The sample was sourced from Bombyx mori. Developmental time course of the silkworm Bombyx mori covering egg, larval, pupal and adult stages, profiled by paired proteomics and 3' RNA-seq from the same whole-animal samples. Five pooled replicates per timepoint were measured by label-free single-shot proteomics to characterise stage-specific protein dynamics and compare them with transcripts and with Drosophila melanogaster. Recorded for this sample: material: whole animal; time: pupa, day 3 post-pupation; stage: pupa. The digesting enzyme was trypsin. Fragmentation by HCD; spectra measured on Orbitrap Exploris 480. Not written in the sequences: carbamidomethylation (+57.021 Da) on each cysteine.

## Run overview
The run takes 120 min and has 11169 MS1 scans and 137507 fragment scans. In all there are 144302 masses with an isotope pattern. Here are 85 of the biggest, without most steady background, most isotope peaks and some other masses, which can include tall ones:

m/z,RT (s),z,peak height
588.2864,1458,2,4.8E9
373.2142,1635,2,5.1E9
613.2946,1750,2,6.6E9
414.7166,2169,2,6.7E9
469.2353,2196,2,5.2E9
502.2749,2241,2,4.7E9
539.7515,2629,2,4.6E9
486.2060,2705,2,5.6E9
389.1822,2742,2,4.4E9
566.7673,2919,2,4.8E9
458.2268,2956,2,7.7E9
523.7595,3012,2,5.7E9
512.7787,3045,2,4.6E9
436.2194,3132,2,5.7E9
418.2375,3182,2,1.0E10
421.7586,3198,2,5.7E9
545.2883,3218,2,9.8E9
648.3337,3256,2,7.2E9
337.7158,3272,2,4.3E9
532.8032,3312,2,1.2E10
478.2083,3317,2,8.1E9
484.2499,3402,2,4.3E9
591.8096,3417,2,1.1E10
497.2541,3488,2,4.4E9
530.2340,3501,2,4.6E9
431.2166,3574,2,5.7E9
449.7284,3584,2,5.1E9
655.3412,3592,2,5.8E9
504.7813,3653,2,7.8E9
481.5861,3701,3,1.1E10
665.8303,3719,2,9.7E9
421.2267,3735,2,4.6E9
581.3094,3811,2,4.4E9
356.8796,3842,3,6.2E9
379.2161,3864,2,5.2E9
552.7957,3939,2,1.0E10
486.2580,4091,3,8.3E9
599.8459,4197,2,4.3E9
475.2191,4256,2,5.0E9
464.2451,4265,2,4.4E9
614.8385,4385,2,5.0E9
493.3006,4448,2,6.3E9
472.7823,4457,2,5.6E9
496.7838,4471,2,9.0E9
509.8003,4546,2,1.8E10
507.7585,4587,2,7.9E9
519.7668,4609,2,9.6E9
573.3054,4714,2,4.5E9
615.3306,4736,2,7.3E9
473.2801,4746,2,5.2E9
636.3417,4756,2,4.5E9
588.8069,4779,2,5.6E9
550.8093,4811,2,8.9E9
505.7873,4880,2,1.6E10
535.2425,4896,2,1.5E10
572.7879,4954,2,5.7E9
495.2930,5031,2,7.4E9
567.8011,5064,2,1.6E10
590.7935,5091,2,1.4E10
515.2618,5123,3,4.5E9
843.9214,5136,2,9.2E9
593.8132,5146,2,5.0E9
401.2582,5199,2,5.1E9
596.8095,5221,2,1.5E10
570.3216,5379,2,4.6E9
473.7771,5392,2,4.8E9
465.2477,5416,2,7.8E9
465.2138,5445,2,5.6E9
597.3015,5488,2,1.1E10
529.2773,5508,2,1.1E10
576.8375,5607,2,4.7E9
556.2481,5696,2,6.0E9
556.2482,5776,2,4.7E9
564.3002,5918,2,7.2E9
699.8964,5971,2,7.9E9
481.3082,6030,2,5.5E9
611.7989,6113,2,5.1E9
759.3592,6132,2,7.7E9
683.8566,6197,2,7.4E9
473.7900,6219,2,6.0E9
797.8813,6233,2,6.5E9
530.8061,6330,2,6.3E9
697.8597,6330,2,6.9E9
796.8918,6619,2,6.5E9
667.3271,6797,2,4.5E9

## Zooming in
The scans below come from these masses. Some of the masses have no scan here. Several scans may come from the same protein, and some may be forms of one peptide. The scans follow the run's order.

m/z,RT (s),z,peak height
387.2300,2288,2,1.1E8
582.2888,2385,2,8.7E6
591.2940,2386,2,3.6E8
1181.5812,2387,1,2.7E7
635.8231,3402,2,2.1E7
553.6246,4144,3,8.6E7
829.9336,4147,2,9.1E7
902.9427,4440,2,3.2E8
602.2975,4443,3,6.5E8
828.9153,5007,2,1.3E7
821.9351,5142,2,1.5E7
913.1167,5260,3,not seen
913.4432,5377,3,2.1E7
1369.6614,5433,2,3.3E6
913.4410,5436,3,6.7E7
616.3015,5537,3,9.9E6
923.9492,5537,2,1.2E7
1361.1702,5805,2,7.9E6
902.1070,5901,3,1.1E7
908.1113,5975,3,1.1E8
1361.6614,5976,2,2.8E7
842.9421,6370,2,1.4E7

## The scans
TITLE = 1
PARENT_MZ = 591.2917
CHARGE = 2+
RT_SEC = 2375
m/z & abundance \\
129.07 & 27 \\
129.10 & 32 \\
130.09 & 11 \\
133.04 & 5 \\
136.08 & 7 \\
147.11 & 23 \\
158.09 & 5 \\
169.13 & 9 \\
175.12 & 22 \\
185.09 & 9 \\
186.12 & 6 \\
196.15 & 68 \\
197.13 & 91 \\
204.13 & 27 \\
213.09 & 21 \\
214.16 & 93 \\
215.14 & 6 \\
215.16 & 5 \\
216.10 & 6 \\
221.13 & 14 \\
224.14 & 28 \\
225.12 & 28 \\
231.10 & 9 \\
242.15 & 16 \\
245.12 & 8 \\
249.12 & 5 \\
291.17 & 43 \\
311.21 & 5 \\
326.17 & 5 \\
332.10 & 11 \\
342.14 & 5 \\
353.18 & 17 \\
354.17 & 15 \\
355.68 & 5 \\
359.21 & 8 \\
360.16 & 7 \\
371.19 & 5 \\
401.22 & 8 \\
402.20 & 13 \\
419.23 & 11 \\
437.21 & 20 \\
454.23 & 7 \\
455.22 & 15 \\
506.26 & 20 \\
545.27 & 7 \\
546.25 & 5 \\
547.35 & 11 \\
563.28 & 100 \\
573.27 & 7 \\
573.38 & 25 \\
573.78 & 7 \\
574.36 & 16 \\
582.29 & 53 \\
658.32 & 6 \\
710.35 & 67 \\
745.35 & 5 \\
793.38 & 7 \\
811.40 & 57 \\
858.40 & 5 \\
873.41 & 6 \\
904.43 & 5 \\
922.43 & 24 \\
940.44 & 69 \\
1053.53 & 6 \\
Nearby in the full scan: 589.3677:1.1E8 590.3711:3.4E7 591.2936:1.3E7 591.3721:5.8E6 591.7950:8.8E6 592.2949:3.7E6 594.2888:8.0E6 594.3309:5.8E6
Peak identities: 147.11 (y1 +K), 204.13 (y2 +G), 291.17 (y3 +S), 419.23 (y4 +Q), 506.26 (y5 +S), 563.28 (y6 +G), 710.35 (y7 +F), 355.68 (y7++), 811.40 (y8 +T), 940.44 (y9 +E), 1053.53 (y10 +I), 242.15 (b2 +QI), 371.19 (b3 +E), 129.10 (y1-H2O), 130.09 (y1-NH3), 186.12 (y2-H2O), 401.22 (y4-H2O), 402.20 (y4-NH3), 545.27 (y6-H2O), 546.25 (y6-NH3), 793.38 (y8-H2O), 922.43 (y9-H2O), 224.14 (b2-H2O), 225.12 (b2-NH3), 353.18 (b3-H2O), 354.17 (b3-NH3), 454.23 (b4-H2O), 455.22 (b4-NH3), 658.32 (b6-H2O), 745.35 (b7-H2O), 873.41 (b8-H2O), 214.16 (a2), 582.29 (parent-H2O++), 213.09 (int(ET-H2O)), 216.10 (int(SQ)), 221.13 (int(TF-CO)), 231.10 (int(ET)), 249.12 (int(TF)), 360.16 (int(GSQS))
Interpretation: QIETFGSQSGK
How sure: high
Protein: Peptidyl-prolyl cis-trans isomerase (Q5CCL3)

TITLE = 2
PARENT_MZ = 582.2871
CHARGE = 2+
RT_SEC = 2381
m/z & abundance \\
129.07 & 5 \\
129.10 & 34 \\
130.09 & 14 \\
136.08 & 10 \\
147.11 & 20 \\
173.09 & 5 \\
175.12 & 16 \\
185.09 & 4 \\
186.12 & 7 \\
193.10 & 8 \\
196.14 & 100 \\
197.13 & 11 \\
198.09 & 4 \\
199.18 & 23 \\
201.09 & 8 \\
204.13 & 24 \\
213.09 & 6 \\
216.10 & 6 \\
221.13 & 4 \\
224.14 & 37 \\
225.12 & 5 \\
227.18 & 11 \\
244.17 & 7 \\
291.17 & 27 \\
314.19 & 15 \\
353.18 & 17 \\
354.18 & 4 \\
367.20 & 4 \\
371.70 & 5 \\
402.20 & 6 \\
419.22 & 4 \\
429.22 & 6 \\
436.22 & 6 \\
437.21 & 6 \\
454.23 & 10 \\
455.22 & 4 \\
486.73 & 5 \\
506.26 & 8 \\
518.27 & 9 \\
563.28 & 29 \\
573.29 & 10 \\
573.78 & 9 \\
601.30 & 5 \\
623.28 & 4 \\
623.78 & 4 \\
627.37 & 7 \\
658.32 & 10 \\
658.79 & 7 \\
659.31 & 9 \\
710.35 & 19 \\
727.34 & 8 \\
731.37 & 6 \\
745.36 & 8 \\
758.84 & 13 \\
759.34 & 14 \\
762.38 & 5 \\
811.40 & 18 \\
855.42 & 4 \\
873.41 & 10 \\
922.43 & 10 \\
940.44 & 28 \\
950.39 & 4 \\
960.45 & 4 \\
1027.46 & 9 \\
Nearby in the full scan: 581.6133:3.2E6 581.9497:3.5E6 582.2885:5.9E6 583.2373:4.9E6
Peak identities: 147.11 (y1 +K), 204.13 (y2 +G), 291.17 (y3 +S), 506.26 (y5 +SQ), 563.28 (y6 +G), 710.35 (y7 +F), 811.40 (y8 +T), 922.43 (y9 +E(-h2o)), 353.18 (b3 +QIE(-h2o)), 454.23 (b4 +T), 601.30 (b5 +F), 658.32 (b6 +G), 745.36 (b7 +S), 873.41 (b8 +Q), 960.45 (b9 +S), 129.10 (y1-H2O), 130.09 (y1-NH3), 186.12 (y2-H2O), 402.20 (y4-NH3), 224.14 (b2-H2O), 225.12 (b2-NH3), 436.22 (b4-H2O), 437.21 (b4-NH3), 727.34 (b7-H2O), 573.78 (parent-NH3++), 185.09 (int(E(-h2o)T-CO)), 198.09 (int(SQ-H2O)), 213.09 (int(E(-h2o)T)), 216.10 (int(SQ))
Interpretation: QIE(-h2o)TFGSQSGK
How sure: low
Protein: Peptidyl-prolyl cis-trans isomerase (Q5CCL3), if the peptide is right

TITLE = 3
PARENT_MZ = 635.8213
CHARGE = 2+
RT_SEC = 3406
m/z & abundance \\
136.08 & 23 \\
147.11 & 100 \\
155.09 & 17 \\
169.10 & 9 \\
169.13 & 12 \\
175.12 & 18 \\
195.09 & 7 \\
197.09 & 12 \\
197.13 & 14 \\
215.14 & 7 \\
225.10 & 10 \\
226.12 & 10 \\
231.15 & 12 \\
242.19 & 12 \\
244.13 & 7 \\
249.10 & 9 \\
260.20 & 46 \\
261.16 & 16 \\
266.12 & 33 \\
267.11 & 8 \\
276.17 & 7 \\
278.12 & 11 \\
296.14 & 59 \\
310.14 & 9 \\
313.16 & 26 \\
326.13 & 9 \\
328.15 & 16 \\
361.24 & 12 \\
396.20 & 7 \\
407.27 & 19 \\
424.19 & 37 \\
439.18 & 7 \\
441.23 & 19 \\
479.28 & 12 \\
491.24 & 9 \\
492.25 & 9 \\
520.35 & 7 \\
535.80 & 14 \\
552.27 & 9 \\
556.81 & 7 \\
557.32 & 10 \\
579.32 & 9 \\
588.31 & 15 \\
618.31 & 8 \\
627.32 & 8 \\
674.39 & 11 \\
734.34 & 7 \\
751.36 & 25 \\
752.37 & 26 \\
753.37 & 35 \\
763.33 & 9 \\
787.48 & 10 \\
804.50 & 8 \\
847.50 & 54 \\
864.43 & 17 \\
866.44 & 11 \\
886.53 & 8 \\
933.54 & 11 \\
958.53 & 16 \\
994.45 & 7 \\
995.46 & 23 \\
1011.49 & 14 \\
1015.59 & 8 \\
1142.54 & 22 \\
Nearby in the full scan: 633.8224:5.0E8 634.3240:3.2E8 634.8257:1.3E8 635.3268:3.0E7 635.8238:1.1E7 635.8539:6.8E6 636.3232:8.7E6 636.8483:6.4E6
Peak identities: 147.11 (y1 +K), 260.20 (y2 +L), 361.24 (y3 +T), 866.44 (y7), 995.46 (y8 +E), 1142.54 (y9 +F), 276.17 (b2 +KF), 763.33 (b6), 242.19 (y2-H2O), 627.32 (parent-NH3++)
Interpretation: KFEDENFTLK
How sure: high
Protein: Peptidyl-prolyl cis-trans isomerase (Q5CCL3)

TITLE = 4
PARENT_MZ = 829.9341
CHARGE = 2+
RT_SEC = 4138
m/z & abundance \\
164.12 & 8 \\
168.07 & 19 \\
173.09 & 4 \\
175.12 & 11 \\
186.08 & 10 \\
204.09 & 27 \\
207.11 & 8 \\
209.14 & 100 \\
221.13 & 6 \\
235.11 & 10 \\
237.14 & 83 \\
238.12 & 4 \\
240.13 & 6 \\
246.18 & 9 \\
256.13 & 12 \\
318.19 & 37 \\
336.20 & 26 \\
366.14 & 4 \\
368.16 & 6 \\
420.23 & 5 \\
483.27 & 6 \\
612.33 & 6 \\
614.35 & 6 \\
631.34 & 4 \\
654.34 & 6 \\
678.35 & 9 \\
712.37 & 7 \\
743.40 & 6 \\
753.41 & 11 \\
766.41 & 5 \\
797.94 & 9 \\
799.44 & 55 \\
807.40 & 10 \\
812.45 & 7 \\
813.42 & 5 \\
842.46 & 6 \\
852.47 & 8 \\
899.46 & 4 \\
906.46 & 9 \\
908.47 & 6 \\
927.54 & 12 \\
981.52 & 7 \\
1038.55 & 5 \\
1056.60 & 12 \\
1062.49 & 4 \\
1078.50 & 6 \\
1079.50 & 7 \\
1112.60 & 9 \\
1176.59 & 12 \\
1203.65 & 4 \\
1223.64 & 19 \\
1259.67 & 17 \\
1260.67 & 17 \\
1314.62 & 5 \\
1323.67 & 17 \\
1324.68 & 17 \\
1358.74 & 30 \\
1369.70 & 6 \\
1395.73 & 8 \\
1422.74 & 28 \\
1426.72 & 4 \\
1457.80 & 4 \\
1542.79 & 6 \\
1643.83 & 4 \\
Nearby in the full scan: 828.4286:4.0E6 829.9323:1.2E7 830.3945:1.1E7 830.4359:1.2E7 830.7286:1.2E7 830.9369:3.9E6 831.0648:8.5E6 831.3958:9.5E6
Peak identities: 246.18 (y2 +VK), 678.35 (y6), 807.40 (y7 +E), 906.46 (y8 +V), 1176.59 (y11 +GNV), 1323.67 (y12 +F), 1422.74 (y13 +V), 237.14 (b2 +HV), 336.20 (b3 +V), 483.27 (b4 +F), 654.34 (b6 +GN), 753.41 (b7 +V), 852.47 (b8 +V), 981.52 (b9 +E), 1314.62 (b12 +GM(ox)E), 614.35 (y6-CH4SO), 743.40 (y7-CH4SO), 842.46 (y8-CH4SO), 1112.60 (y11-CH4SO), 1259.67 (y12-CH4SO), 1358.74 (y13-CH4SO), 1457.80 (y14-CH4SO), 318.19 (b3-H2O), 209.14 (a2), 797.94 (parent-CH4SO++), 1260.67 (y12-CH4SO iso1), 1324.68 (y12 iso1)
Interpretation: HVVFGNVVEGM(ox)EVVK
How sure: high
Protein: Peptidyl-prolyl cis-trans isomerase (Q5CCL3)

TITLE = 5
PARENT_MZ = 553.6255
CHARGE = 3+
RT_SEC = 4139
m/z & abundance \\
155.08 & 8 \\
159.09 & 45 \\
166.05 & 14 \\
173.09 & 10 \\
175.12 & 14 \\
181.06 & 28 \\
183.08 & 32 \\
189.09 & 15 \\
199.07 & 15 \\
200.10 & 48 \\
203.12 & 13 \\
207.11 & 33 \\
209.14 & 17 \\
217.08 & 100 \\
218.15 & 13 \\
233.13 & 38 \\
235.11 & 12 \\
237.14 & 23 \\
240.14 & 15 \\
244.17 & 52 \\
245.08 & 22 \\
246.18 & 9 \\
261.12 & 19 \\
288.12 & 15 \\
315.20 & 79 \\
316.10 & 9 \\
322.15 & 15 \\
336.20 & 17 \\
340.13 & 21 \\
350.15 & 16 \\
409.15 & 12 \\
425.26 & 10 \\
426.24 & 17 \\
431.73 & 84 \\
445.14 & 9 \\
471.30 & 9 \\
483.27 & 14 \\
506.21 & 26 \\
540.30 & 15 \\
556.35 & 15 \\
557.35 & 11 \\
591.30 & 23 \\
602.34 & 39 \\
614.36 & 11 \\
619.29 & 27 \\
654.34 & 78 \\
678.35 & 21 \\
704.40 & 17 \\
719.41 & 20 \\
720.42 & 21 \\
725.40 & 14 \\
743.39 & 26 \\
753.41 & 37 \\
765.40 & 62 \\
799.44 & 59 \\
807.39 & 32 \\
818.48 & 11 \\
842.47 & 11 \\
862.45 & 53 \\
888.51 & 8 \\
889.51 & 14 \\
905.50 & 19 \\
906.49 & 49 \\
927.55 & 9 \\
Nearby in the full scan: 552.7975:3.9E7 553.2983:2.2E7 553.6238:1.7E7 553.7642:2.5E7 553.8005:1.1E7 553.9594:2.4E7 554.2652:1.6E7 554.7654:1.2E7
The same neutral mass as scan 4, at another charge and at about the same time. Shared peaks include that scan's b2, b3, b4, b6, b7, y2, y6 and y7.
Peak identities: 246.18 (y2 +VK), 678.35 (y6), 807.39 (y7 +E), 237.14 (b2 +HV), 336.20 (b3 +V), 483.27 (b4 +F), 540.30 (b5 +G), 654.34 (b6 +N), 753.41 (b7 +V), 614.36 (y6-CH4SO), 743.39 (y7-CH4SO), 842.47 (y8-CH4SO), 209.14 (a2)
Interpretation: HVVFGNVVEGM(ox)EVVK
How sure: high
Protein: Peptidyl-prolyl cis-trans isomerase (Q5CCL3)
Apparently also in the isolation window: AQWYLQPAK [z=2] - 200.10 (b2), 218.15 (y2), 315.20 (y3), 556.35 (y5), 719.41 (y6), 905.50 (y7)

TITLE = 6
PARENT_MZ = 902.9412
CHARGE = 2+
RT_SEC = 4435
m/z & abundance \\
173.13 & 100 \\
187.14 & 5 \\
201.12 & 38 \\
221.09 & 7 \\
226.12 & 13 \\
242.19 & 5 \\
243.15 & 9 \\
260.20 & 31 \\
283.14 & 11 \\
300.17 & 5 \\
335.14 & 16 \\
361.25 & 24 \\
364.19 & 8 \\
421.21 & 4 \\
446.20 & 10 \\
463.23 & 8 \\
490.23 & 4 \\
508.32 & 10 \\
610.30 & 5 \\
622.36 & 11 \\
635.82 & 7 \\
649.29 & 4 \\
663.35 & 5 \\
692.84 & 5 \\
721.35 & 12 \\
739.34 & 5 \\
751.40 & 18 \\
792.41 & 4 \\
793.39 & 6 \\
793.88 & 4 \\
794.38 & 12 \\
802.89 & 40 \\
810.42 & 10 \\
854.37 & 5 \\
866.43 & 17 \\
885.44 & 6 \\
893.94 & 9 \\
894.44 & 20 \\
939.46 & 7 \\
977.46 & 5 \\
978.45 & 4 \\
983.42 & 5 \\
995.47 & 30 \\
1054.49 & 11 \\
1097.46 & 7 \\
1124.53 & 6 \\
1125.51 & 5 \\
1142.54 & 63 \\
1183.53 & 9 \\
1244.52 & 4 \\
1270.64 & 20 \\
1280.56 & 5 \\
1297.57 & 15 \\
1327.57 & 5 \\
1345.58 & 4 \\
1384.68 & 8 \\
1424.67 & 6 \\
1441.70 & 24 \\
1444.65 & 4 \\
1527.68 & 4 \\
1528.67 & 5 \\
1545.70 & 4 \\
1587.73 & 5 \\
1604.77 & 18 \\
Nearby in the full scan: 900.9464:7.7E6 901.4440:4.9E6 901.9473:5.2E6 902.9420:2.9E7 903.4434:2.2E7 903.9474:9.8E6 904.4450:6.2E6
Compared with scan 3, this peptide measures about 534.24 Da heavier. Recurring here: scan 3's y2, y3, y7, y8 and y9. Moved by the same mass: scan 3's b2 to 810.42 (b7 here), b6 to 1297.57 (b11 here).
Peak identities: 260.20 (y2 +LK), 361.25 (y3 +T), 508.32 (y4 +F), 622.36 (y5 +N), 751.40 (y6 +E), 866.43 (y7 +D), 995.47 (y8 +E), 1142.54 (y9 +F), 1270.64 (y10 +K), 635.82 (y10++), 1384.68 (y11 +N), 692.84 (y11++), 1441.70 (y12 +G), 721.35 (y12++), 1604.77 (y13 +Y), 802.89 (y13++), 201.12 (b2 +SI), 364.19 (b3 +Y), 421.21 (b4 +G), 663.35 (b6 +NK), 810.42 (b7 +F), 939.46 (b8 +E), 1054.49 (b9 +D), 1183.53 (b10 +E), 1297.57 (b11 +N), 649.29 (b11++), 1444.65 (b12 +F), 1545.70 (b13 +T), 242.19 (y2-H2O), 977.46 (y8-H2O), 978.45 (y8-NH3), 1124.53 (y9-H2O), 1125.51 (y9-NH3), 1424.67 (y12-NH3), 1587.73 (y13-NH3), 793.88 (y13-H2O++), 794.38 (y13-NH3++), 792.41 (b7-H2O), 793.39 (b7-NH3), 1280.56 (b11-NH3), 1527.68 (b13-H2O), 1528.67 (b13-NH3), 173.13 (a2), 893.94 (parent-H2O++), 894.44 (parent-NH3++), 221.09 (int(YG)), 243.15 (int(NK)), 300.17 (int(GNK)), 335.14 (int(YGN)), 463.23 (int(YGNK))
Interpretation: SIYGNKFEDENFTLK
How sure: high
Protein: Peptidyl-prolyl cis-trans isomerase (Q5CCL3)

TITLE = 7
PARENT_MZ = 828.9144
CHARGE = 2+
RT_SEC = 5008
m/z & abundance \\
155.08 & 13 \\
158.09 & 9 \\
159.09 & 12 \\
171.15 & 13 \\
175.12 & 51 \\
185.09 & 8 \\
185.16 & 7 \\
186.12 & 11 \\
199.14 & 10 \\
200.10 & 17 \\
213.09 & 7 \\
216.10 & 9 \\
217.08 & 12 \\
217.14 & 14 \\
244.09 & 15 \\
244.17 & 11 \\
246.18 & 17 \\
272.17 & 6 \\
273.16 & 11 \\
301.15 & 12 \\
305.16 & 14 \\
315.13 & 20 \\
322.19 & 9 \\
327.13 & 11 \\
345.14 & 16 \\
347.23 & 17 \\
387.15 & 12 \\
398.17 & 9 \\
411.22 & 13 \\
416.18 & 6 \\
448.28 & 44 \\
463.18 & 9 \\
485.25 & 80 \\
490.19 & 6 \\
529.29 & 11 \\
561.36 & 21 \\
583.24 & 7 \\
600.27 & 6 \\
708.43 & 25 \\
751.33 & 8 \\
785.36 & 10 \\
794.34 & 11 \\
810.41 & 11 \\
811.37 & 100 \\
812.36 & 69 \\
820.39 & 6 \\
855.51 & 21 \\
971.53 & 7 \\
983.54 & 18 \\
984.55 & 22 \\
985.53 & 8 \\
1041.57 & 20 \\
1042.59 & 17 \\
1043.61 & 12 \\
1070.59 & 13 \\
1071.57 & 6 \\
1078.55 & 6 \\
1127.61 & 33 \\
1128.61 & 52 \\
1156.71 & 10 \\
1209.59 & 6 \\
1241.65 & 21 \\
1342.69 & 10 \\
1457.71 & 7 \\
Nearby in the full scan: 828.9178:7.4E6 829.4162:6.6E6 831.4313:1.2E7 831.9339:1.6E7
Peak identities: 246.18 (y2 +VK), 347.23 (y3 +T), 448.28 (y4 +T), 561.36 (y5 +I), 708.43 (y6 +F), 855.51 (y7 +F), 983.54 (y8 +Q), 1070.59 (y9 +S), 1127.61 (y10 +G), 1241.65 (y11 +N), 1342.69 (y12 +T), 1457.71 (y13 +D), 200.10 (b3 +AGA), 315.13 (b4 +D), 416.18 (b5 +T), 398.17 (b5-H2O), 820.39 (parent-NH3++), 244.09 (int(GAD)), 345.14 (int(GADT)), 984.55 (y8 iso1)
Interpretation: AGADTNGSQFFITTVK
How sure: high
Protein: Peptidyl-prolyl cis-trans isomerase (Q5CCL3)

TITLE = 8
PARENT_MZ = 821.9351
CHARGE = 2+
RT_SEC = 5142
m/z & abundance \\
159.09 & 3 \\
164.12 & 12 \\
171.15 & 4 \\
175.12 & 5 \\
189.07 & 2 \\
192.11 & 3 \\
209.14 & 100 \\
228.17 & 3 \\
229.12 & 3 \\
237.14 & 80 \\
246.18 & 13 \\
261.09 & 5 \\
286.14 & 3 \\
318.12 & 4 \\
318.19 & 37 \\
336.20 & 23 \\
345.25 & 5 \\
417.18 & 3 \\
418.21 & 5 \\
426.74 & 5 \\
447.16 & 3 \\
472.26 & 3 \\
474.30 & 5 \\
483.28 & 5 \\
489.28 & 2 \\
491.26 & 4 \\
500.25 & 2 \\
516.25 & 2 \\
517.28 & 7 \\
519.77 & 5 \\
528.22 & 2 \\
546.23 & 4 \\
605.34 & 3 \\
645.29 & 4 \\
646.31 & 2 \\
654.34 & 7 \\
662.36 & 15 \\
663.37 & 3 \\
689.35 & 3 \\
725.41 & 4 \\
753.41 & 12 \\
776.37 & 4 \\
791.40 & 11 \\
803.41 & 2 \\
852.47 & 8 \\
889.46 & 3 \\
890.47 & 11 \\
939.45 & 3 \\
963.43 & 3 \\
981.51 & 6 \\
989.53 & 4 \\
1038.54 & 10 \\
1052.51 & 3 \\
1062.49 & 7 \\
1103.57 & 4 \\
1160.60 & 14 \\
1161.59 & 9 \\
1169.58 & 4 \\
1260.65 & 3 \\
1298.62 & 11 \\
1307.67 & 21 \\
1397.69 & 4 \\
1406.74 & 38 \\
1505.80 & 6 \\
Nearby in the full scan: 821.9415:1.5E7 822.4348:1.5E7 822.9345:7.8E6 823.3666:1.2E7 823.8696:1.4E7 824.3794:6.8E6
Compared with scan 4, this peptide measures about 16.00 Da lighter. Recurring here: scan 4's b2, b3, b4, b6, b7, b8, b9 and y2. Shifted by that mass: scan 4's b12 to 1298.62, y6 to 662.36, y7 to 791.40, y8 to 890.47, y11 to 1160.60.
Peak identities: 246.18 (y2 +VK), 345.25 (y3 +V), 474.30 (y4 +E), 605.34 (y5 +M), 662.36 (y6 +G), 791.40 (y7 +E), 890.47 (y8 +V), 989.53 (y9 +V), 1103.57 (y10 +N), 1160.60 (y11 +G), 1307.67 (y12 +F), 1406.74 (y13 +V), 1505.80 (y14 +V), 237.14 (b2 +HV), 336.20 (b3 +V), 483.28 (b4 +F), 654.34 (b6 +GN), 753.41 (b7 +V), 852.47 (b8 +V), 426.74 (b8++), 981.51 (b9 +E), 491.26 (b9++), 1038.54 (b10 +G), 519.77 (b10++), 1169.58 (b11 +M), 1298.62 (b12 +E), 1397.69 (b13 +V), 228.17 (y2-H2O), 318.19 (b3-H2O), 209.14 (a2), 189.07 (int(GM)), 229.12 (int(VE)), 261.09 (int(ME)), 286.14 (int(VEG)), 417.18 (int(VEGM)), 418.21 (int(VFGN)), 447.16 (int(EGME))
Interpretation: HVVFGNVVEGMEVVK
How sure: high
Protein: Peptidyl-prolyl cis-trans isomerase (Q5CCL3)

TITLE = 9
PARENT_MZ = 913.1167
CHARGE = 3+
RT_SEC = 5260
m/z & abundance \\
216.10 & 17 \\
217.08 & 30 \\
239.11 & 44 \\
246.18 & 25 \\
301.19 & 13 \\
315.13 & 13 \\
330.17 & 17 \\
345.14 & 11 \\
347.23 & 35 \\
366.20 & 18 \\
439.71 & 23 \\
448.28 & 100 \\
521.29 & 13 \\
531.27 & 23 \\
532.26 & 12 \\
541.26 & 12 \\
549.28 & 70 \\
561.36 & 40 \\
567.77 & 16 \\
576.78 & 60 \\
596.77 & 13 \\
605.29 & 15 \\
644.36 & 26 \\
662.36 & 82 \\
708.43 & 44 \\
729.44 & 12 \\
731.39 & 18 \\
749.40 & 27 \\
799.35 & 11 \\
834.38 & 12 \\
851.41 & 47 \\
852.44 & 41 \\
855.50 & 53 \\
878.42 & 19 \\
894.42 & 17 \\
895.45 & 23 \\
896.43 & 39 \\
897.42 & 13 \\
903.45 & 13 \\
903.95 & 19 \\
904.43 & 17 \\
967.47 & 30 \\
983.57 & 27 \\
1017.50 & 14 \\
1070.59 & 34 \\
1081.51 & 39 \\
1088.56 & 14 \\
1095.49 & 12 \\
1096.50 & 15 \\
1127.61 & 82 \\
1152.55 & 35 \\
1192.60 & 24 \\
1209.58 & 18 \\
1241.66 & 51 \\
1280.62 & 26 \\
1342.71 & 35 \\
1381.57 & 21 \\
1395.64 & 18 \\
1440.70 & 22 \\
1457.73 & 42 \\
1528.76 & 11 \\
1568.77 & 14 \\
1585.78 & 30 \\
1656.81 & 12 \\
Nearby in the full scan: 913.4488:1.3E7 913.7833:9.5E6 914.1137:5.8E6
Against scan 7, this peptide measures about 1080.51 Da heavier. The peaks in common include that scan's y5, y6, y7, y9, y10, y11, y12 and y13. Moved by the same mass: scan 7's b3 to 1280.62 (b14 here), b4 to 1395.64 (b15 here).
Peak identities: 246.18 (y2 +VK), 347.23 (y3 +T), 448.28 (y4 +T), 561.36 (y5 +I), 708.43 (y6 +F), 855.50 (y7 +F), 983.57 (y8 +Q), 1070.59 (y9 +S), 1127.61 (y10 +G), 1241.66 (y11 +N), 1342.71 (y12 +T), 1457.73 (y13 +D), 1528.76 (y14 +A), 1585.78 (y15 +G), 1656.81 (y16 +A), 239.11 (b2 +HT), 549.28 (b6), 662.36 (b7 +L), 749.40 (b8 +S), 896.43 (b9 +M(ox)), 967.47 (b10 +A), 1081.51 (b11 +N), 541.26 (b11++), 1152.55 (b12 +A), 576.78 (b12++), 1209.58 (b13 +G), 605.29 (b13++), 1280.62 (b14 +A), 1395.64 (b15 +D), 834.38 (b18++ +TNG), 1440.70 (y13-NH3), 1568.77 (y15-NH3), 531.27 (b6-H2O), 644.36 (b7-H2O), 731.39 (b8-H2O), 366.20 (b8-H2O++), 878.42 (b9-H2O), 439.71 (b9-H2O++), 532.26 (b11-H2O++), 1088.56 (b12-CH4SO), 567.77 (b12-H2O++), 596.77 (b13-NH3++), 521.29 (a6), 216.10 (int(TN)), 217.08 (int(DT)), 315.13 (int(AGAD)), 345.14 (int(GADT))
Interpretation: HTGPGVLSM(ox)ANAGADTNGSQFFITTVK
How sure: high
Protein: Peptidyl-prolyl cis-trans isomerase (Q5CCL3)

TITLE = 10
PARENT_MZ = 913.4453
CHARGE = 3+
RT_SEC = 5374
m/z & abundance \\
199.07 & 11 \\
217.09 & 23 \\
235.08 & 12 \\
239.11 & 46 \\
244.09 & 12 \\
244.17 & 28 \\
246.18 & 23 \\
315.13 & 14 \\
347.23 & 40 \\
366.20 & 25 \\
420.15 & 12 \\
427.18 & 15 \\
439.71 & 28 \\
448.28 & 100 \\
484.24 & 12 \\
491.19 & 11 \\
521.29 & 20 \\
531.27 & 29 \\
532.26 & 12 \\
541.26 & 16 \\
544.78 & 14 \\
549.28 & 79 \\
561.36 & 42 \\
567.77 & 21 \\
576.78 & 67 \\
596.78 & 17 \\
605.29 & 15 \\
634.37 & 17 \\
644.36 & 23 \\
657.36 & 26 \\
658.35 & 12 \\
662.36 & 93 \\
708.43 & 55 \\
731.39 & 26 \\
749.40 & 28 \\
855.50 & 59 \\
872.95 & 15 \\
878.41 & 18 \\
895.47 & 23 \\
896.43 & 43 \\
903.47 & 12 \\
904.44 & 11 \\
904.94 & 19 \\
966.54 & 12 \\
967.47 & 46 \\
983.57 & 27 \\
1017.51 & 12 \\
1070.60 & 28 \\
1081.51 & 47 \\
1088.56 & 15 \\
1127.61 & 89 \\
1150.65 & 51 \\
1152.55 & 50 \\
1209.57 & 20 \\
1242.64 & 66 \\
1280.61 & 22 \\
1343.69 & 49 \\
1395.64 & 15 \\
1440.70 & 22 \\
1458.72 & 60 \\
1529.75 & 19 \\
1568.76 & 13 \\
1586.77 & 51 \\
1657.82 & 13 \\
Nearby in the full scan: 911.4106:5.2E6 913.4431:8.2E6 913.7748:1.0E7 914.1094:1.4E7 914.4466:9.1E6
Compared with scan 9, this peptide measures about 0.99 Da heavier. Recurring here: that scan's y2, y3, y4, y5, y6, y7, y9 and y10. Moved by the same mass: that scan's y11 to 1242.64, y12 to 1343.69, y13 to 1458.72, y14 to 1529.75, y15 to 1586.77.
Peak identities: 246.18 (y2 +VK), 347.23 (y3 +T), 448.28 (y4 +T), 561.36 (y5 +I), 708.43 (y6 +F), 855.50 (y7 +F), 1070.60 (y9 +SQ), 1127.61 (y10 +G), 1242.64 (y11 +N(deam)), 1343.69 (y12 +T), 1458.72 (y13 +D), 1529.75 (y14 +A), 1586.77 (y15 +G), 1657.82 (y16 +A), 239.11 (b2 +HT), 549.28 (b6), 662.36 (b7 +L), 749.40 (b8 +S), 896.43 (b9 +M(ox)), 967.47 (b10 +A), 484.24 (b10++), 1081.51 (b11 +N), 541.26 (b11++), 1152.55 (b12 +A), 576.78 (b12++), 1209.57 (b13 +G), 605.29 (b13++), 1280.61 (b14 +A), 1395.64 (b15 +D), 1440.70 (y13-H2O), 1568.76 (y15-H2O), 531.27 (b6-H2O), 644.36 (b7-H2O), 731.39 (b8-H2O), 366.20 (b8-H2O++), 439.71 (b9-H2O++), 903.47 (b10-CH4SO), 1017.51 (b11-CH4SO), 532.26 (b11-H2O++), 1088.56 (b12-CH4SO), 567.77 (b12-H2O++), 596.78 (b13-NH3++), 521.29 (a6), 634.37 (a7), 235.08 (int(SM(ox))), 244.09 (int(GAD)), 315.13 (int(AGAD))
Interpretation: HTGPGVLSM(ox)ANAGADTN(deam)GSQFFITTVK
How sure: high
Protein: Peptidyl-prolyl cis-trans isomerase (Q5CCL3)

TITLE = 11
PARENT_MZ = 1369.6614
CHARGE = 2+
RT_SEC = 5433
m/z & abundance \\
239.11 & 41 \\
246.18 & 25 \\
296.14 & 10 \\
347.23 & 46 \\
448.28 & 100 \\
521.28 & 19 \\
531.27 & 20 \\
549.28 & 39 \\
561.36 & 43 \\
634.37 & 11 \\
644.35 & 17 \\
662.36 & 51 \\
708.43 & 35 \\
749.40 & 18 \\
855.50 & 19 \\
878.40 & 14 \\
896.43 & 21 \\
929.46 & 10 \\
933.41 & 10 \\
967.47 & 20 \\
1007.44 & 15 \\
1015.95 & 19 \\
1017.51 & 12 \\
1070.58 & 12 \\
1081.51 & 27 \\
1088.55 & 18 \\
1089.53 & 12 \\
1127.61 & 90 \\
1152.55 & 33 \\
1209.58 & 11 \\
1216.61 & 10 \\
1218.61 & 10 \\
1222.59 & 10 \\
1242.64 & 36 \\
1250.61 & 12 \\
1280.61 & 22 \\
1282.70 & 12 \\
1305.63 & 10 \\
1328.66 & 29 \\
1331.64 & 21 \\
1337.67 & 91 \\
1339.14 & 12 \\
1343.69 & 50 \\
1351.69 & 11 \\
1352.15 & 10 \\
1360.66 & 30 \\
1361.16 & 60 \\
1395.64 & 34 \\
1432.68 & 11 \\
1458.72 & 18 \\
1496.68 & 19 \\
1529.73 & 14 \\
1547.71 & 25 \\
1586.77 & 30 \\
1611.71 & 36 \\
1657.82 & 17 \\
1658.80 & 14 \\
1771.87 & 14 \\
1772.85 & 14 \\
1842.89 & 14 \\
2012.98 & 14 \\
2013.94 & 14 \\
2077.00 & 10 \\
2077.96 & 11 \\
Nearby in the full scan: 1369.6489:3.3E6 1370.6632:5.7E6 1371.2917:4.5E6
The same neutral mass as scan 10, at another charge. Shared peaks include scan 10's y6, y7, y10, y11, y12, y13, y15 and y16.
Peak identities: 246.18 (y2 +VK), 347.23 (y3 +T), 448.28 (y4 +T), 561.36 (y5 +I), 708.43 (y6 +F), 855.50 (y7 +F), 1127.61 (y10 +GSQ), 1242.64 (y11 +N(deam)), 1343.69 (y12 +T), 1458.72 (y13 +D), 1586.77 (y15 +GA), 1657.82 (y16 +A), 1842.89 (y18 +AN), 1250.61 (y25++), 239.11 (b2 +HT), 296.14 (b3 +G), 549.28 (b6 +PGV), 662.36 (b7 +L), 749.40 (b8 +S), 896.43 (b9 +M(ox)), 967.47 (b10 +A), 1081.51 (b11 +N), 1152.55 (b12 +A), 1209.58 (b13 +G), 1280.61 (b14 +A), 1395.64 (b15 +D), 1496.68 (b16 +T), 1611.71 (b17 +N(deam)), 1015.95 (b21++), 1218.61 (y25-CH4SO++), 531.27 (b6-H2O), 644.35 (b7-H2O), 1017.51 (b11-CH4SO), 1088.55 (b12-CH4SO), 1216.61 (b14-CH4SO), 1331.64 (b15-CH4SO), 1547.71 (b17-CH4SO), 933.41 (b20-H2O++), 1007.44 (b21-NH3++), 521.28 (a6), 634.37 (a7), 1337.67 (parent-CH4SO++), 1360.66 (parent-H2O++), 1361.16 (parent-NH3++)
Interpretation: HTGPGVLSM(ox)ANAGADTN(deam)GSQFFITTVK
How sure: high
Protein: Peptidyl-prolyl cis-trans isomerase (Q5CCL3)

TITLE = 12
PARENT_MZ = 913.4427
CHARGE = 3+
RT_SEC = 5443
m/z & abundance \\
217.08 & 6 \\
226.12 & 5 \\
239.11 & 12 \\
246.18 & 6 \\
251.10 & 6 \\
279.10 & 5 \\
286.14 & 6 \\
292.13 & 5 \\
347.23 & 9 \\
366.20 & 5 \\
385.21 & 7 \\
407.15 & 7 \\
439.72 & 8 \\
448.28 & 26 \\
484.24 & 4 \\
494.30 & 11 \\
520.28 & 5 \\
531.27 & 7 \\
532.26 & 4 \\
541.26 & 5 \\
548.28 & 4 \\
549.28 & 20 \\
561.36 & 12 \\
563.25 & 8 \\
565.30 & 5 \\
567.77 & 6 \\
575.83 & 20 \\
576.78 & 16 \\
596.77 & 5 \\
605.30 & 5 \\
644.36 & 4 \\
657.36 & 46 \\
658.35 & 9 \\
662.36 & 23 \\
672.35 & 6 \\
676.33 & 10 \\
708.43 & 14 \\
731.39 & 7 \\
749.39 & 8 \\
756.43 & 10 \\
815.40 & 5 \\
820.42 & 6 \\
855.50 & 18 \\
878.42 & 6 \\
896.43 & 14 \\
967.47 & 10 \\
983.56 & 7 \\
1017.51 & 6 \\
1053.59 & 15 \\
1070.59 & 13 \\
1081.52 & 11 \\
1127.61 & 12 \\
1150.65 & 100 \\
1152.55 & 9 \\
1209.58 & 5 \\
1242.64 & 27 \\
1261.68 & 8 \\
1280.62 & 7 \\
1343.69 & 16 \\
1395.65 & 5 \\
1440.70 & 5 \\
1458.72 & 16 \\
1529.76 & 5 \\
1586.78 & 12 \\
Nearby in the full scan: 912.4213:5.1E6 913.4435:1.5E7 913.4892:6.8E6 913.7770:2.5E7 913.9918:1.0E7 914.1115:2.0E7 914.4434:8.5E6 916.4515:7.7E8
Same neutral mass as scan 11, at another charge and at about the same time. Recurring here: scan 11's y5, y6, y7, y10, y11, y12, y13 and y15.
Peak identities: 246.18 (y2 +VK), 347.23 (y3 +T), 448.28 (y4 +T), 561.36 (y5 +I), 708.43 (y6 +F), 855.50 (y7 +F), 983.56 (y8 +Q), 1070.59 (y9 +S), 1127.61 (y10 +G), 1242.64 (y11 +N(deam)), 1343.69 (y12 +T), 672.35 (y12++), 1458.72 (y13 +D), 1529.76 (y14 +A), 1586.78 (y15 +G), 239.11 (b2 +HT), 549.28 (b6), 662.36 (b7 +L), 749.39 (b8 +S), 896.43 (b9 +M(ox)), 967.47 (b10 +A), 484.24 (b10++), 1081.52 (b11 +N), 541.26 (b11++), 1152.55 (b12 +A), 576.78 (b12++), 1209.58 (b13 +G), 605.30 (b13++), 1280.62 (b14 +A), 1395.65 (b15 +D), 1440.70 (y13-H2O), 531.27 (b6-H2O), 644.36 (b7-H2O), 731.39 (b8-H2O), 366.20 (b8-H2O++), 878.42 (b9-H2O), 439.72 (b9-H2O++), 1017.51 (b11-CH4SO), 532.26 (b11-H2O++), 567.77 (b12-H2O++), 596.77 (b13-NH3++), 217.08 (int(DT))
Interpretation: HTGPGVLSM(ox)ANAGADTN(deam)GSQFFITTVK
How sure: high
Protein: Peptidyl-prolyl cis-trans isomerase (Q5CCL3)

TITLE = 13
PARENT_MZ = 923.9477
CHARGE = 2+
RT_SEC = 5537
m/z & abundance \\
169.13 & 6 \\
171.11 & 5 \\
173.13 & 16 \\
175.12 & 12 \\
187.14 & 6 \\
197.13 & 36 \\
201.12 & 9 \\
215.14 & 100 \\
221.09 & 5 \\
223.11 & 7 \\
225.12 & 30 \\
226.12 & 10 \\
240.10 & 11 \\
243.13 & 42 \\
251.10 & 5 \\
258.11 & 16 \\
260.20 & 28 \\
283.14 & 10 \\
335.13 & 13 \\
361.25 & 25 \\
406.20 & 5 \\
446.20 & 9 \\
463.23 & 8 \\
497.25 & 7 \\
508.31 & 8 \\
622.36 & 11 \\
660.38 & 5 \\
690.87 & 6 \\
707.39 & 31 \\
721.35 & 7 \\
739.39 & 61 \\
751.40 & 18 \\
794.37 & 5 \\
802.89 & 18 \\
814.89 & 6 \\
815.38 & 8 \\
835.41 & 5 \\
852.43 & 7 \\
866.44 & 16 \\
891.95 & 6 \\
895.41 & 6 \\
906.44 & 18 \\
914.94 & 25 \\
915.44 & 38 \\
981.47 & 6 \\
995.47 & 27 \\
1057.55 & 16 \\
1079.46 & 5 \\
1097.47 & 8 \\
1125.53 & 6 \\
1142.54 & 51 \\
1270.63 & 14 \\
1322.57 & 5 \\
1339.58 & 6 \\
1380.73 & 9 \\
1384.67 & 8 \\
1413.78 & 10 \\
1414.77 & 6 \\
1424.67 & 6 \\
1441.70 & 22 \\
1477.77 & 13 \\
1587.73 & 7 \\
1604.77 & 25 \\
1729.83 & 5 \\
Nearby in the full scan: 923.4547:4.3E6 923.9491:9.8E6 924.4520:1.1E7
Against scan 6, this peptide measures about 42.01 Da heavier. The peaks in common include that scan's y8, y9, y10, y11, y12, y12++, y13 and y13++. Moved by the same mass: scan 6's b2 to 243.13, b3 to 406.20, b4 to 463.23, b7 to 852.43, b8 to 981.47.
Peak identities: 260.20 (y2 +LK), 361.25 (y3 +T), 508.31 (y4 +F), 622.36 (y5 +N), 751.40 (y6 +E), 866.44 (y7 +D), 995.47 (y8 +E), 1142.54 (y9 +F), 1270.63 (y10 +K), 1384.67 (y11 +N), 1441.70 (y12 +G), 721.35 (y12++), 1604.77 (y13 +Y), 802.89 (y13++), 243.13 (b2 +(ac)-SI), 406.20 (b3 +Y), 463.23 (b4 +G), 852.43 (b7 +NKF), 981.47 (b8 +E), 1339.58 (b11 +DEN), 1125.53 (y9-NH3), 1424.67 (y12-NH3), 1587.73 (y13-NH3), 794.37 (y13-NH3++), 225.12 (b2-H2O), 835.41 (b7-NH3), 1322.57 (b11-NH3), 215.14 (a2), 914.94 (parent-H2O++), 915.44 (parent-NH3++), 221.09 (int(YG)), 335.13 (int(YGN))
Interpretation: (ac)-SIYGNKFEDENFTLK
How sure: fairly high
Protein: Peptidyl-prolyl cis-trans isomerase (Q5CCL3)

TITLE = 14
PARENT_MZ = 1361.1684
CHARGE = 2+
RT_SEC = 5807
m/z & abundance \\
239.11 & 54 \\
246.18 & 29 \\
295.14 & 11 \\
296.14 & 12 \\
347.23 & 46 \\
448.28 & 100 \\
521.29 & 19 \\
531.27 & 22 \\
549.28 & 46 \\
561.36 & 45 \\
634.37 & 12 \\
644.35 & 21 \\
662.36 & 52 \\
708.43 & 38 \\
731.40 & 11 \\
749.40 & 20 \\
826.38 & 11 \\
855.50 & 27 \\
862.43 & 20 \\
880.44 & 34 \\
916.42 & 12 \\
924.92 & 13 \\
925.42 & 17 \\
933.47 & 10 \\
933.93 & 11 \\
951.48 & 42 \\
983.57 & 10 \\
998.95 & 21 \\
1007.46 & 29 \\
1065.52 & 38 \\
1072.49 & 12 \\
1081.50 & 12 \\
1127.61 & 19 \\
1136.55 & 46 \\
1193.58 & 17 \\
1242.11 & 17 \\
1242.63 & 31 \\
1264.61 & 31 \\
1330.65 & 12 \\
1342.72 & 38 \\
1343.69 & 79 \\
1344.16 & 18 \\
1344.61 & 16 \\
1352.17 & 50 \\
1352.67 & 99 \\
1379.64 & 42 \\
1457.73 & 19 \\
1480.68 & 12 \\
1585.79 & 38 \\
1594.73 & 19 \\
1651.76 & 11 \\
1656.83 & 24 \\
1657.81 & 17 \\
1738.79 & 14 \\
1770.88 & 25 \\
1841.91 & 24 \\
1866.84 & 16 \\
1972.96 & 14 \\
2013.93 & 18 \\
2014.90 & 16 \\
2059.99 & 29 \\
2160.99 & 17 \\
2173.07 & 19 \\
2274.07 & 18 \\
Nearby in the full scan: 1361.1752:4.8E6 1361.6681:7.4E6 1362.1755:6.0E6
Compared with scan 9, this peptide measures about 16.01 Da lighter. Shared peaks include that scan's y5, y6, y7, y8, y10, y13, y15 and y16. Moved by the same mass: that scan's b9 to 880.44, b10 to 951.48, b11 to 1065.52, b12 to 1136.55, b13 to 1193.58.
Peak identities: 246.18 (y2 +VK), 347.23 (y3 +T), 448.28 (y4 +T), 561.36 (y5 +I), 708.43 (y6 +F), 855.50 (y7 +F), 983.57 (y8 +Q), 1127.61 (y10 +GS), 1457.73 (y13 +DTN), 1585.79 (y15 +GA), 1656.83 (y16 +A), 1770.88 (y17 +N), 1841.91 (y18 +A), 1972.96 (y19 +M), 2059.99 (y20 +S), 2173.07 (y21 +L), 1242.11 (y25++), 239.11 (b2 +HT), 296.14 (b3 +G), 549.28 (b6 +PGV), 662.36 (b7 +L), 749.40 (b8 +S), 880.44 (b9 +M), 951.48 (b10 +A), 1065.52 (b11 +N), 1136.55 (b12 +A), 1193.58 (b13 +G), 1264.61 (b14 +A), 1379.64 (b15 +D), 1480.68 (b16 +T), 1594.73 (b17 +N), 1651.76 (b18 +G), 826.38 (b18++), 1738.79 (b19 +S), 1866.84 (b20 +Q), 933.93 (b20++), 2013.93 (b21 +F), 1007.46 (b21++), 2160.99 (b22 +F), 2274.07 (b23 +I), 531.27 (b6-H2O), 644.35 (b7-H2O), 862.43 (b9-H2O), 933.47 (b10-H2O), 924.92 (b20-H2O++), 925.42 (b20-NH3++), 998.95 (b21-NH3++), 521.29 (a6), 634.37 (a7), 1352.17 (parent-H2O++), 1352.67 (parent-NH3++), 295.14 (int(FF))
Interpretation: HTGPGVLSMANAGADTNGSQFFITTVK
How sure: high
Protein: Peptidyl-prolyl cis-trans isomerase (Q5CCL3)

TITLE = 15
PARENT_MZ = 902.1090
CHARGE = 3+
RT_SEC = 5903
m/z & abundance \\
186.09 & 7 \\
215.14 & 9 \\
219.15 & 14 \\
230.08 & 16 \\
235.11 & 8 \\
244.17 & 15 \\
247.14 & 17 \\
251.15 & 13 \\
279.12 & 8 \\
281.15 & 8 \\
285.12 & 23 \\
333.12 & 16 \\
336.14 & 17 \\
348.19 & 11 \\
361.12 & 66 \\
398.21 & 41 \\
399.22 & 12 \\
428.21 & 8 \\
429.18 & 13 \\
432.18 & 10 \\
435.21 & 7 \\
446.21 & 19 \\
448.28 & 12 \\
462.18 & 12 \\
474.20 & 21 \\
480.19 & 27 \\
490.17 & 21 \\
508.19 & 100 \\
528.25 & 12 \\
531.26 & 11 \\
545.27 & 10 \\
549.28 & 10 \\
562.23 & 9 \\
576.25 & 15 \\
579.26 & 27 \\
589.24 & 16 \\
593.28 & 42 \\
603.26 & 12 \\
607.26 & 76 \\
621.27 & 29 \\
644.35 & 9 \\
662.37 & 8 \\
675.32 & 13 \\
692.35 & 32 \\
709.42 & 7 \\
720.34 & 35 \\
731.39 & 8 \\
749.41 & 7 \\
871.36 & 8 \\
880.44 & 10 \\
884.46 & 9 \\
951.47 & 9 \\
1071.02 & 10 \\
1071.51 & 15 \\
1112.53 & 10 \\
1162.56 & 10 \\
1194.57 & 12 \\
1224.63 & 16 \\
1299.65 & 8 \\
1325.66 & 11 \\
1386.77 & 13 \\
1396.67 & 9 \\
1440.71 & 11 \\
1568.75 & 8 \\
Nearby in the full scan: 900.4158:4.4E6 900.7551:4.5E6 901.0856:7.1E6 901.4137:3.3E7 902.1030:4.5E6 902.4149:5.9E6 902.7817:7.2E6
Peak identities: 448.28 (y4), 1224.63 (y11), 1325.66 (y12 +T), 1440.71 (y13 +D), 1568.75 (y15 +GA), 549.28 (b6), 662.37 (b7 +L), 880.44 (b9 +SM), 951.47 (b10 +A), 531.26 (b6-H2O), 644.35 (b7-H2O), 731.39 (b8-H2O)
Interpretation: HTGPGVLSMANAGADTN(-nh3)GSQFFITTVK
How sure: very low
Other contenders: HTGPGVLSMANAGADTNGSQ(-nh3)FFITTVK [very low]
Protein: Peptidyl-prolyl cis-trans isomerase (Q5CCL3), if the peptide is right

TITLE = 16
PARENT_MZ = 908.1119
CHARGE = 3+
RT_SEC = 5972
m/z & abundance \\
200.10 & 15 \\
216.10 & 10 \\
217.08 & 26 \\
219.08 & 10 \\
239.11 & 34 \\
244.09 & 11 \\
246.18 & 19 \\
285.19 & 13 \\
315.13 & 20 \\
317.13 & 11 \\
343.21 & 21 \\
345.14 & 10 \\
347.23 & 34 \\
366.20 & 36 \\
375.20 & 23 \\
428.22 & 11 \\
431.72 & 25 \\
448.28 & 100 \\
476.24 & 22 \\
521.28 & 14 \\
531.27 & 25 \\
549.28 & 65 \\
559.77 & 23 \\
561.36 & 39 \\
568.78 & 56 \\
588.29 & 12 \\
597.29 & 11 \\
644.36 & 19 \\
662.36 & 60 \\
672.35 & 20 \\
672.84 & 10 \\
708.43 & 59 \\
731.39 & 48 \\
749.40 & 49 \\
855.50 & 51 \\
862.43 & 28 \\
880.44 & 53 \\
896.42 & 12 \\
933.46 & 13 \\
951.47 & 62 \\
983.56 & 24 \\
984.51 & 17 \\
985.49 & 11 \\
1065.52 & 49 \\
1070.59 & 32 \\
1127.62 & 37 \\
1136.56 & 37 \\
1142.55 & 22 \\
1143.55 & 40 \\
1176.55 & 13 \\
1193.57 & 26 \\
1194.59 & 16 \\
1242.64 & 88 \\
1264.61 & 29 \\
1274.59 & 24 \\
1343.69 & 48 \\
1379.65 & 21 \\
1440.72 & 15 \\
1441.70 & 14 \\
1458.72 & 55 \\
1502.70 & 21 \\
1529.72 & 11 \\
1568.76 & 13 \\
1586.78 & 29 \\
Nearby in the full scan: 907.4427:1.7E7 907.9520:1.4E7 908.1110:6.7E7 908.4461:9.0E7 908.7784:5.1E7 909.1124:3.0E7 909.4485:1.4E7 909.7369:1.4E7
Relative to scan 14, the neutral mass is about 0.99 Da heavier. The peaks in common include scan 14's y2, y3, y4, y5, y6, y7, y8 and y10. Shifted by that mass: scan 14's y13 to 1458.72, y15 to 1586.78.
Peak identities: 246.18 (y2 +VK), 347.23 (y3 +T), 448.28 (y4 +T), 561.36 (y5 +I), 708.43 (y6 +F), 855.50 (y7 +F), 983.56 (y8 +Q), 1070.59 (y9 +S), 1127.62 (y10 +G), 1242.64 (y11 +N(deam)), 1343.69 (y12 +T), 672.35 (y12++), 1458.72 (y13 +D), 1586.78 (y15 +GA), 239.11 (b2 +HT), 549.28 (b6), 662.36 (b7 +L), 749.40 (b8 +S), 375.20 (b8++), 880.44 (b9 +M), 951.47 (b10 +A), 476.24 (b10++), 1065.52 (b11 +N), 1136.56 (b12 +A), 568.78 (b12++), 1193.57 (b13 +G), 597.29 (b13++), 1264.61 (b14 +A), 1379.65 (b15 +D), 1440.72 (y13-H2O), 1441.70 (y13-NH3), 1568.76 (y15-H2O), 531.27 (b6-H2O), 644.36 (b7-H2O), 731.39 (b8-H2O), 366.20 (b8-H2O++), 862.43 (b9-H2O), 431.72 (b9-H2O++), 933.46 (b10-H2O), 559.77 (b12-H2O++), 1176.55 (b13-NH3), 588.29 (b13-H2O++), 521.28 (a6), 200.10 (int(AGA)), 216.10 (int(SQ)), 217.08 (int(DT)), 219.08 (int(SM)), 244.09 (int(GAD)), 315.13 (int(AGAD)), 317.13 (int(MAN)), 345.14 (int(GADT))
Interpretation: HTGPGVLSMANAGADTN(deam)GSQFFITTVK
How sure: high
Protein: Peptidyl-prolyl cis-trans isomerase (Q5CCL3)

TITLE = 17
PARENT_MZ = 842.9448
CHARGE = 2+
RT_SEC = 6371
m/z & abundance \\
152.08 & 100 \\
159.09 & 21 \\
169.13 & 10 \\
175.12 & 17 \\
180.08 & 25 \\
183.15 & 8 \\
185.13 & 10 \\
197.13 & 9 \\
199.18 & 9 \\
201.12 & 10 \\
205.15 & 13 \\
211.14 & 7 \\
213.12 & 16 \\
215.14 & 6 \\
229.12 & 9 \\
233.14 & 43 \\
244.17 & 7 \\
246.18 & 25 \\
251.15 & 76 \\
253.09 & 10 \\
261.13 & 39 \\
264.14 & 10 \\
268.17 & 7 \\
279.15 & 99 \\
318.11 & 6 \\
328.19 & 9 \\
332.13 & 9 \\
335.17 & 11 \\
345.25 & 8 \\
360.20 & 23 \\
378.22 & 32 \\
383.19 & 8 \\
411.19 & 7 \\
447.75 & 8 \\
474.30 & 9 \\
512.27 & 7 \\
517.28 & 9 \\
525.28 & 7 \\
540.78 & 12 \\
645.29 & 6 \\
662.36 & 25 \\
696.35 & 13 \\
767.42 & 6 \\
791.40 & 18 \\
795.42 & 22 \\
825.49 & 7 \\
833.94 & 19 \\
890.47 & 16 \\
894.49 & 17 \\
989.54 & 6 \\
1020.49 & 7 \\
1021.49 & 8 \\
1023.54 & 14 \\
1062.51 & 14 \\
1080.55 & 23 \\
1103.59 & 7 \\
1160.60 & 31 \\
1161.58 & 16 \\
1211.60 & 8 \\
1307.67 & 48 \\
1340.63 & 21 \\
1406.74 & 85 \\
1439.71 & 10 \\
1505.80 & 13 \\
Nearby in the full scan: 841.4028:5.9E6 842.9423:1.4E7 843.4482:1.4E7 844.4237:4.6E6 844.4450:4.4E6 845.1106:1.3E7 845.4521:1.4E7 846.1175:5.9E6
Peak identities: 246.18 (y2 +VK), 345.25 (y3 +V), 474.30 (y4 +E), 662.36 (y6 +GM), 791.40 (y7 +E), 890.47 (y8 +V), 989.54 (y9 +V), 1103.59 (y10 +N), 1160.60 (y11 +G), 1307.67 (y12 +F), 1406.74 (y13 +V), 1505.80 (y14 +V), 180.08 (b1 +(ac)-H), 279.15 (b2 +V), 378.22 (b3 +V), 525.28 (b4 +F), 696.35 (b6 +GN), 795.42 (b7 +V), 894.49 (b8 +V), 447.75 (b8++), 512.27 (b9++ +E), 1080.55 (b10 +G), 540.78 (b10++), 1211.60 (b11 +M), 1340.63 (b12 +E), 1439.71 (b13 +V), 261.13 (b2-H2O), 360.20 (b3-H2O), 152.08 (a1), 251.15 (a2), 767.42 (a7), 833.94 (parent-H2O++), 201.12 (int(VE-CO)), 229.12 (int(VE)), 328.19 (int(VVE))
Interpretation: (ac)-HVVFGNVVEGMEVVK
How sure: low
Protein: Peptidyl-prolyl cis-trans isomerase (Q5CCL3), if the peptide is right

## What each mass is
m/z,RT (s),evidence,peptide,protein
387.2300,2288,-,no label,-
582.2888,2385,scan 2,QIE(-h2o)TFGSQSGK (only a guess),"Peptidyl-prolyl cis-trans isomerase (Q5CCL3), if the peptide is right"
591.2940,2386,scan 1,QIETFGSQSGK,Peptidyl-prolyl cis-trans isomerase (Q5CCL3)
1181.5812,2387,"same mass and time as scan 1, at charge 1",QIETFGSQSGK,Peptidyl-prolyl cis-trans isomerase (Q5CCL3)
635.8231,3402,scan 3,KFEDENFTLK,Peptidyl-prolyl cis-trans isomerase (Q5CCL3)
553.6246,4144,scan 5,HVVFGNVVEGM(ox)EVVK,Peptidyl-prolyl cis-trans isomerase (Q5CCL3)
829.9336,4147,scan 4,HVVFGNVVEGM(ox)EVVK,Peptidyl-prolyl cis-trans isomerase (Q5CCL3)
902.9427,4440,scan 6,SIYGNKFEDENFTLK,Peptidyl-prolyl cis-trans isomerase (Q5CCL3)
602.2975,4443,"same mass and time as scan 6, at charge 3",SIYGNKFEDENFTLK,Peptidyl-prolyl cis-trans isomerase (Q5CCL3)
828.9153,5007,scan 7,AGADTNGSQFFITTVK,Peptidyl-prolyl cis-trans isomerase (Q5CCL3)
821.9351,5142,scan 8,HVVFGNVVEGMEVVK,Peptidyl-prolyl cis-trans isomerase (Q5CCL3)
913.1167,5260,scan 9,HTGPGVLSM(ox)ANAGADTNGSQFFITTVK,Peptidyl-prolyl cis-trans isomerase (Q5CCL3)
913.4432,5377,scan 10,HTGPGVLSM(ox)ANAGADTN(deam)GSQFFITTVK,Peptidyl-prolyl cis-trans isomerase (Q5CCL3)
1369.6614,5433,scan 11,HTGPGVLSM(ox)ANAGADTN(deam)GSQFFITTVK,Peptidyl-prolyl cis-trans isomerase (Q5CCL3)
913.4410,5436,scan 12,HTGPGVLSM(ox)ANAGADTN(deam)GSQFFITTVK,Peptidyl-prolyl cis-trans isomerase (Q5CCL3)
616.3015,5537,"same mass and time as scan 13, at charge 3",(ac)-SIYGNKFEDENFTLK,Peptidyl-prolyl cis-trans isomerase (Q5CCL3)
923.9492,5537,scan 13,(ac)-SIYGNKFEDENFTLK,Peptidyl-prolyl cis-trans isomerase (Q5CCL3)
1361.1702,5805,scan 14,HTGPGVLSMANAGADTNGSQFFITTVK,Peptidyl-prolyl cis-trans isomerase (Q5CCL3)
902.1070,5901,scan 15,HTGPGVLSMANAGADTN(-nh3)GSQFFITTVK (only a guess),"Peptidyl-prolyl cis-trans isomerase (Q5CCL3), if the peptide is right"
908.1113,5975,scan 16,HTGPGVLSMANAGADTN(deam)GSQFFITTVK,Peptidyl-prolyl cis-trans isomerase (Q5CCL3)
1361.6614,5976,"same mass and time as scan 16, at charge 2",HTGPGVLSMANAGADTN(deam)GSQFFITTVK,Peptidyl-prolyl cis-trans isomerase (Q5CCL3)
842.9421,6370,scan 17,(ac)-HVVFGNVVEGMEVVK (only a guess),"Peptidyl-prolyl cis-trans isomerase (Q5CCL3), if the peptide is right"

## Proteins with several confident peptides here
- Scans 1, 3, 4, 5, 6, 7, 8, 9, 10, 11, 12, 13, 14 and 16: 6 peptides of Peptidyl-prolyl cis-trans isomerase (Q5CCL3). These scans cover residues 77-118 and 126-151 of its 165 residues. Scans 2, 15 and 17 may belong here too.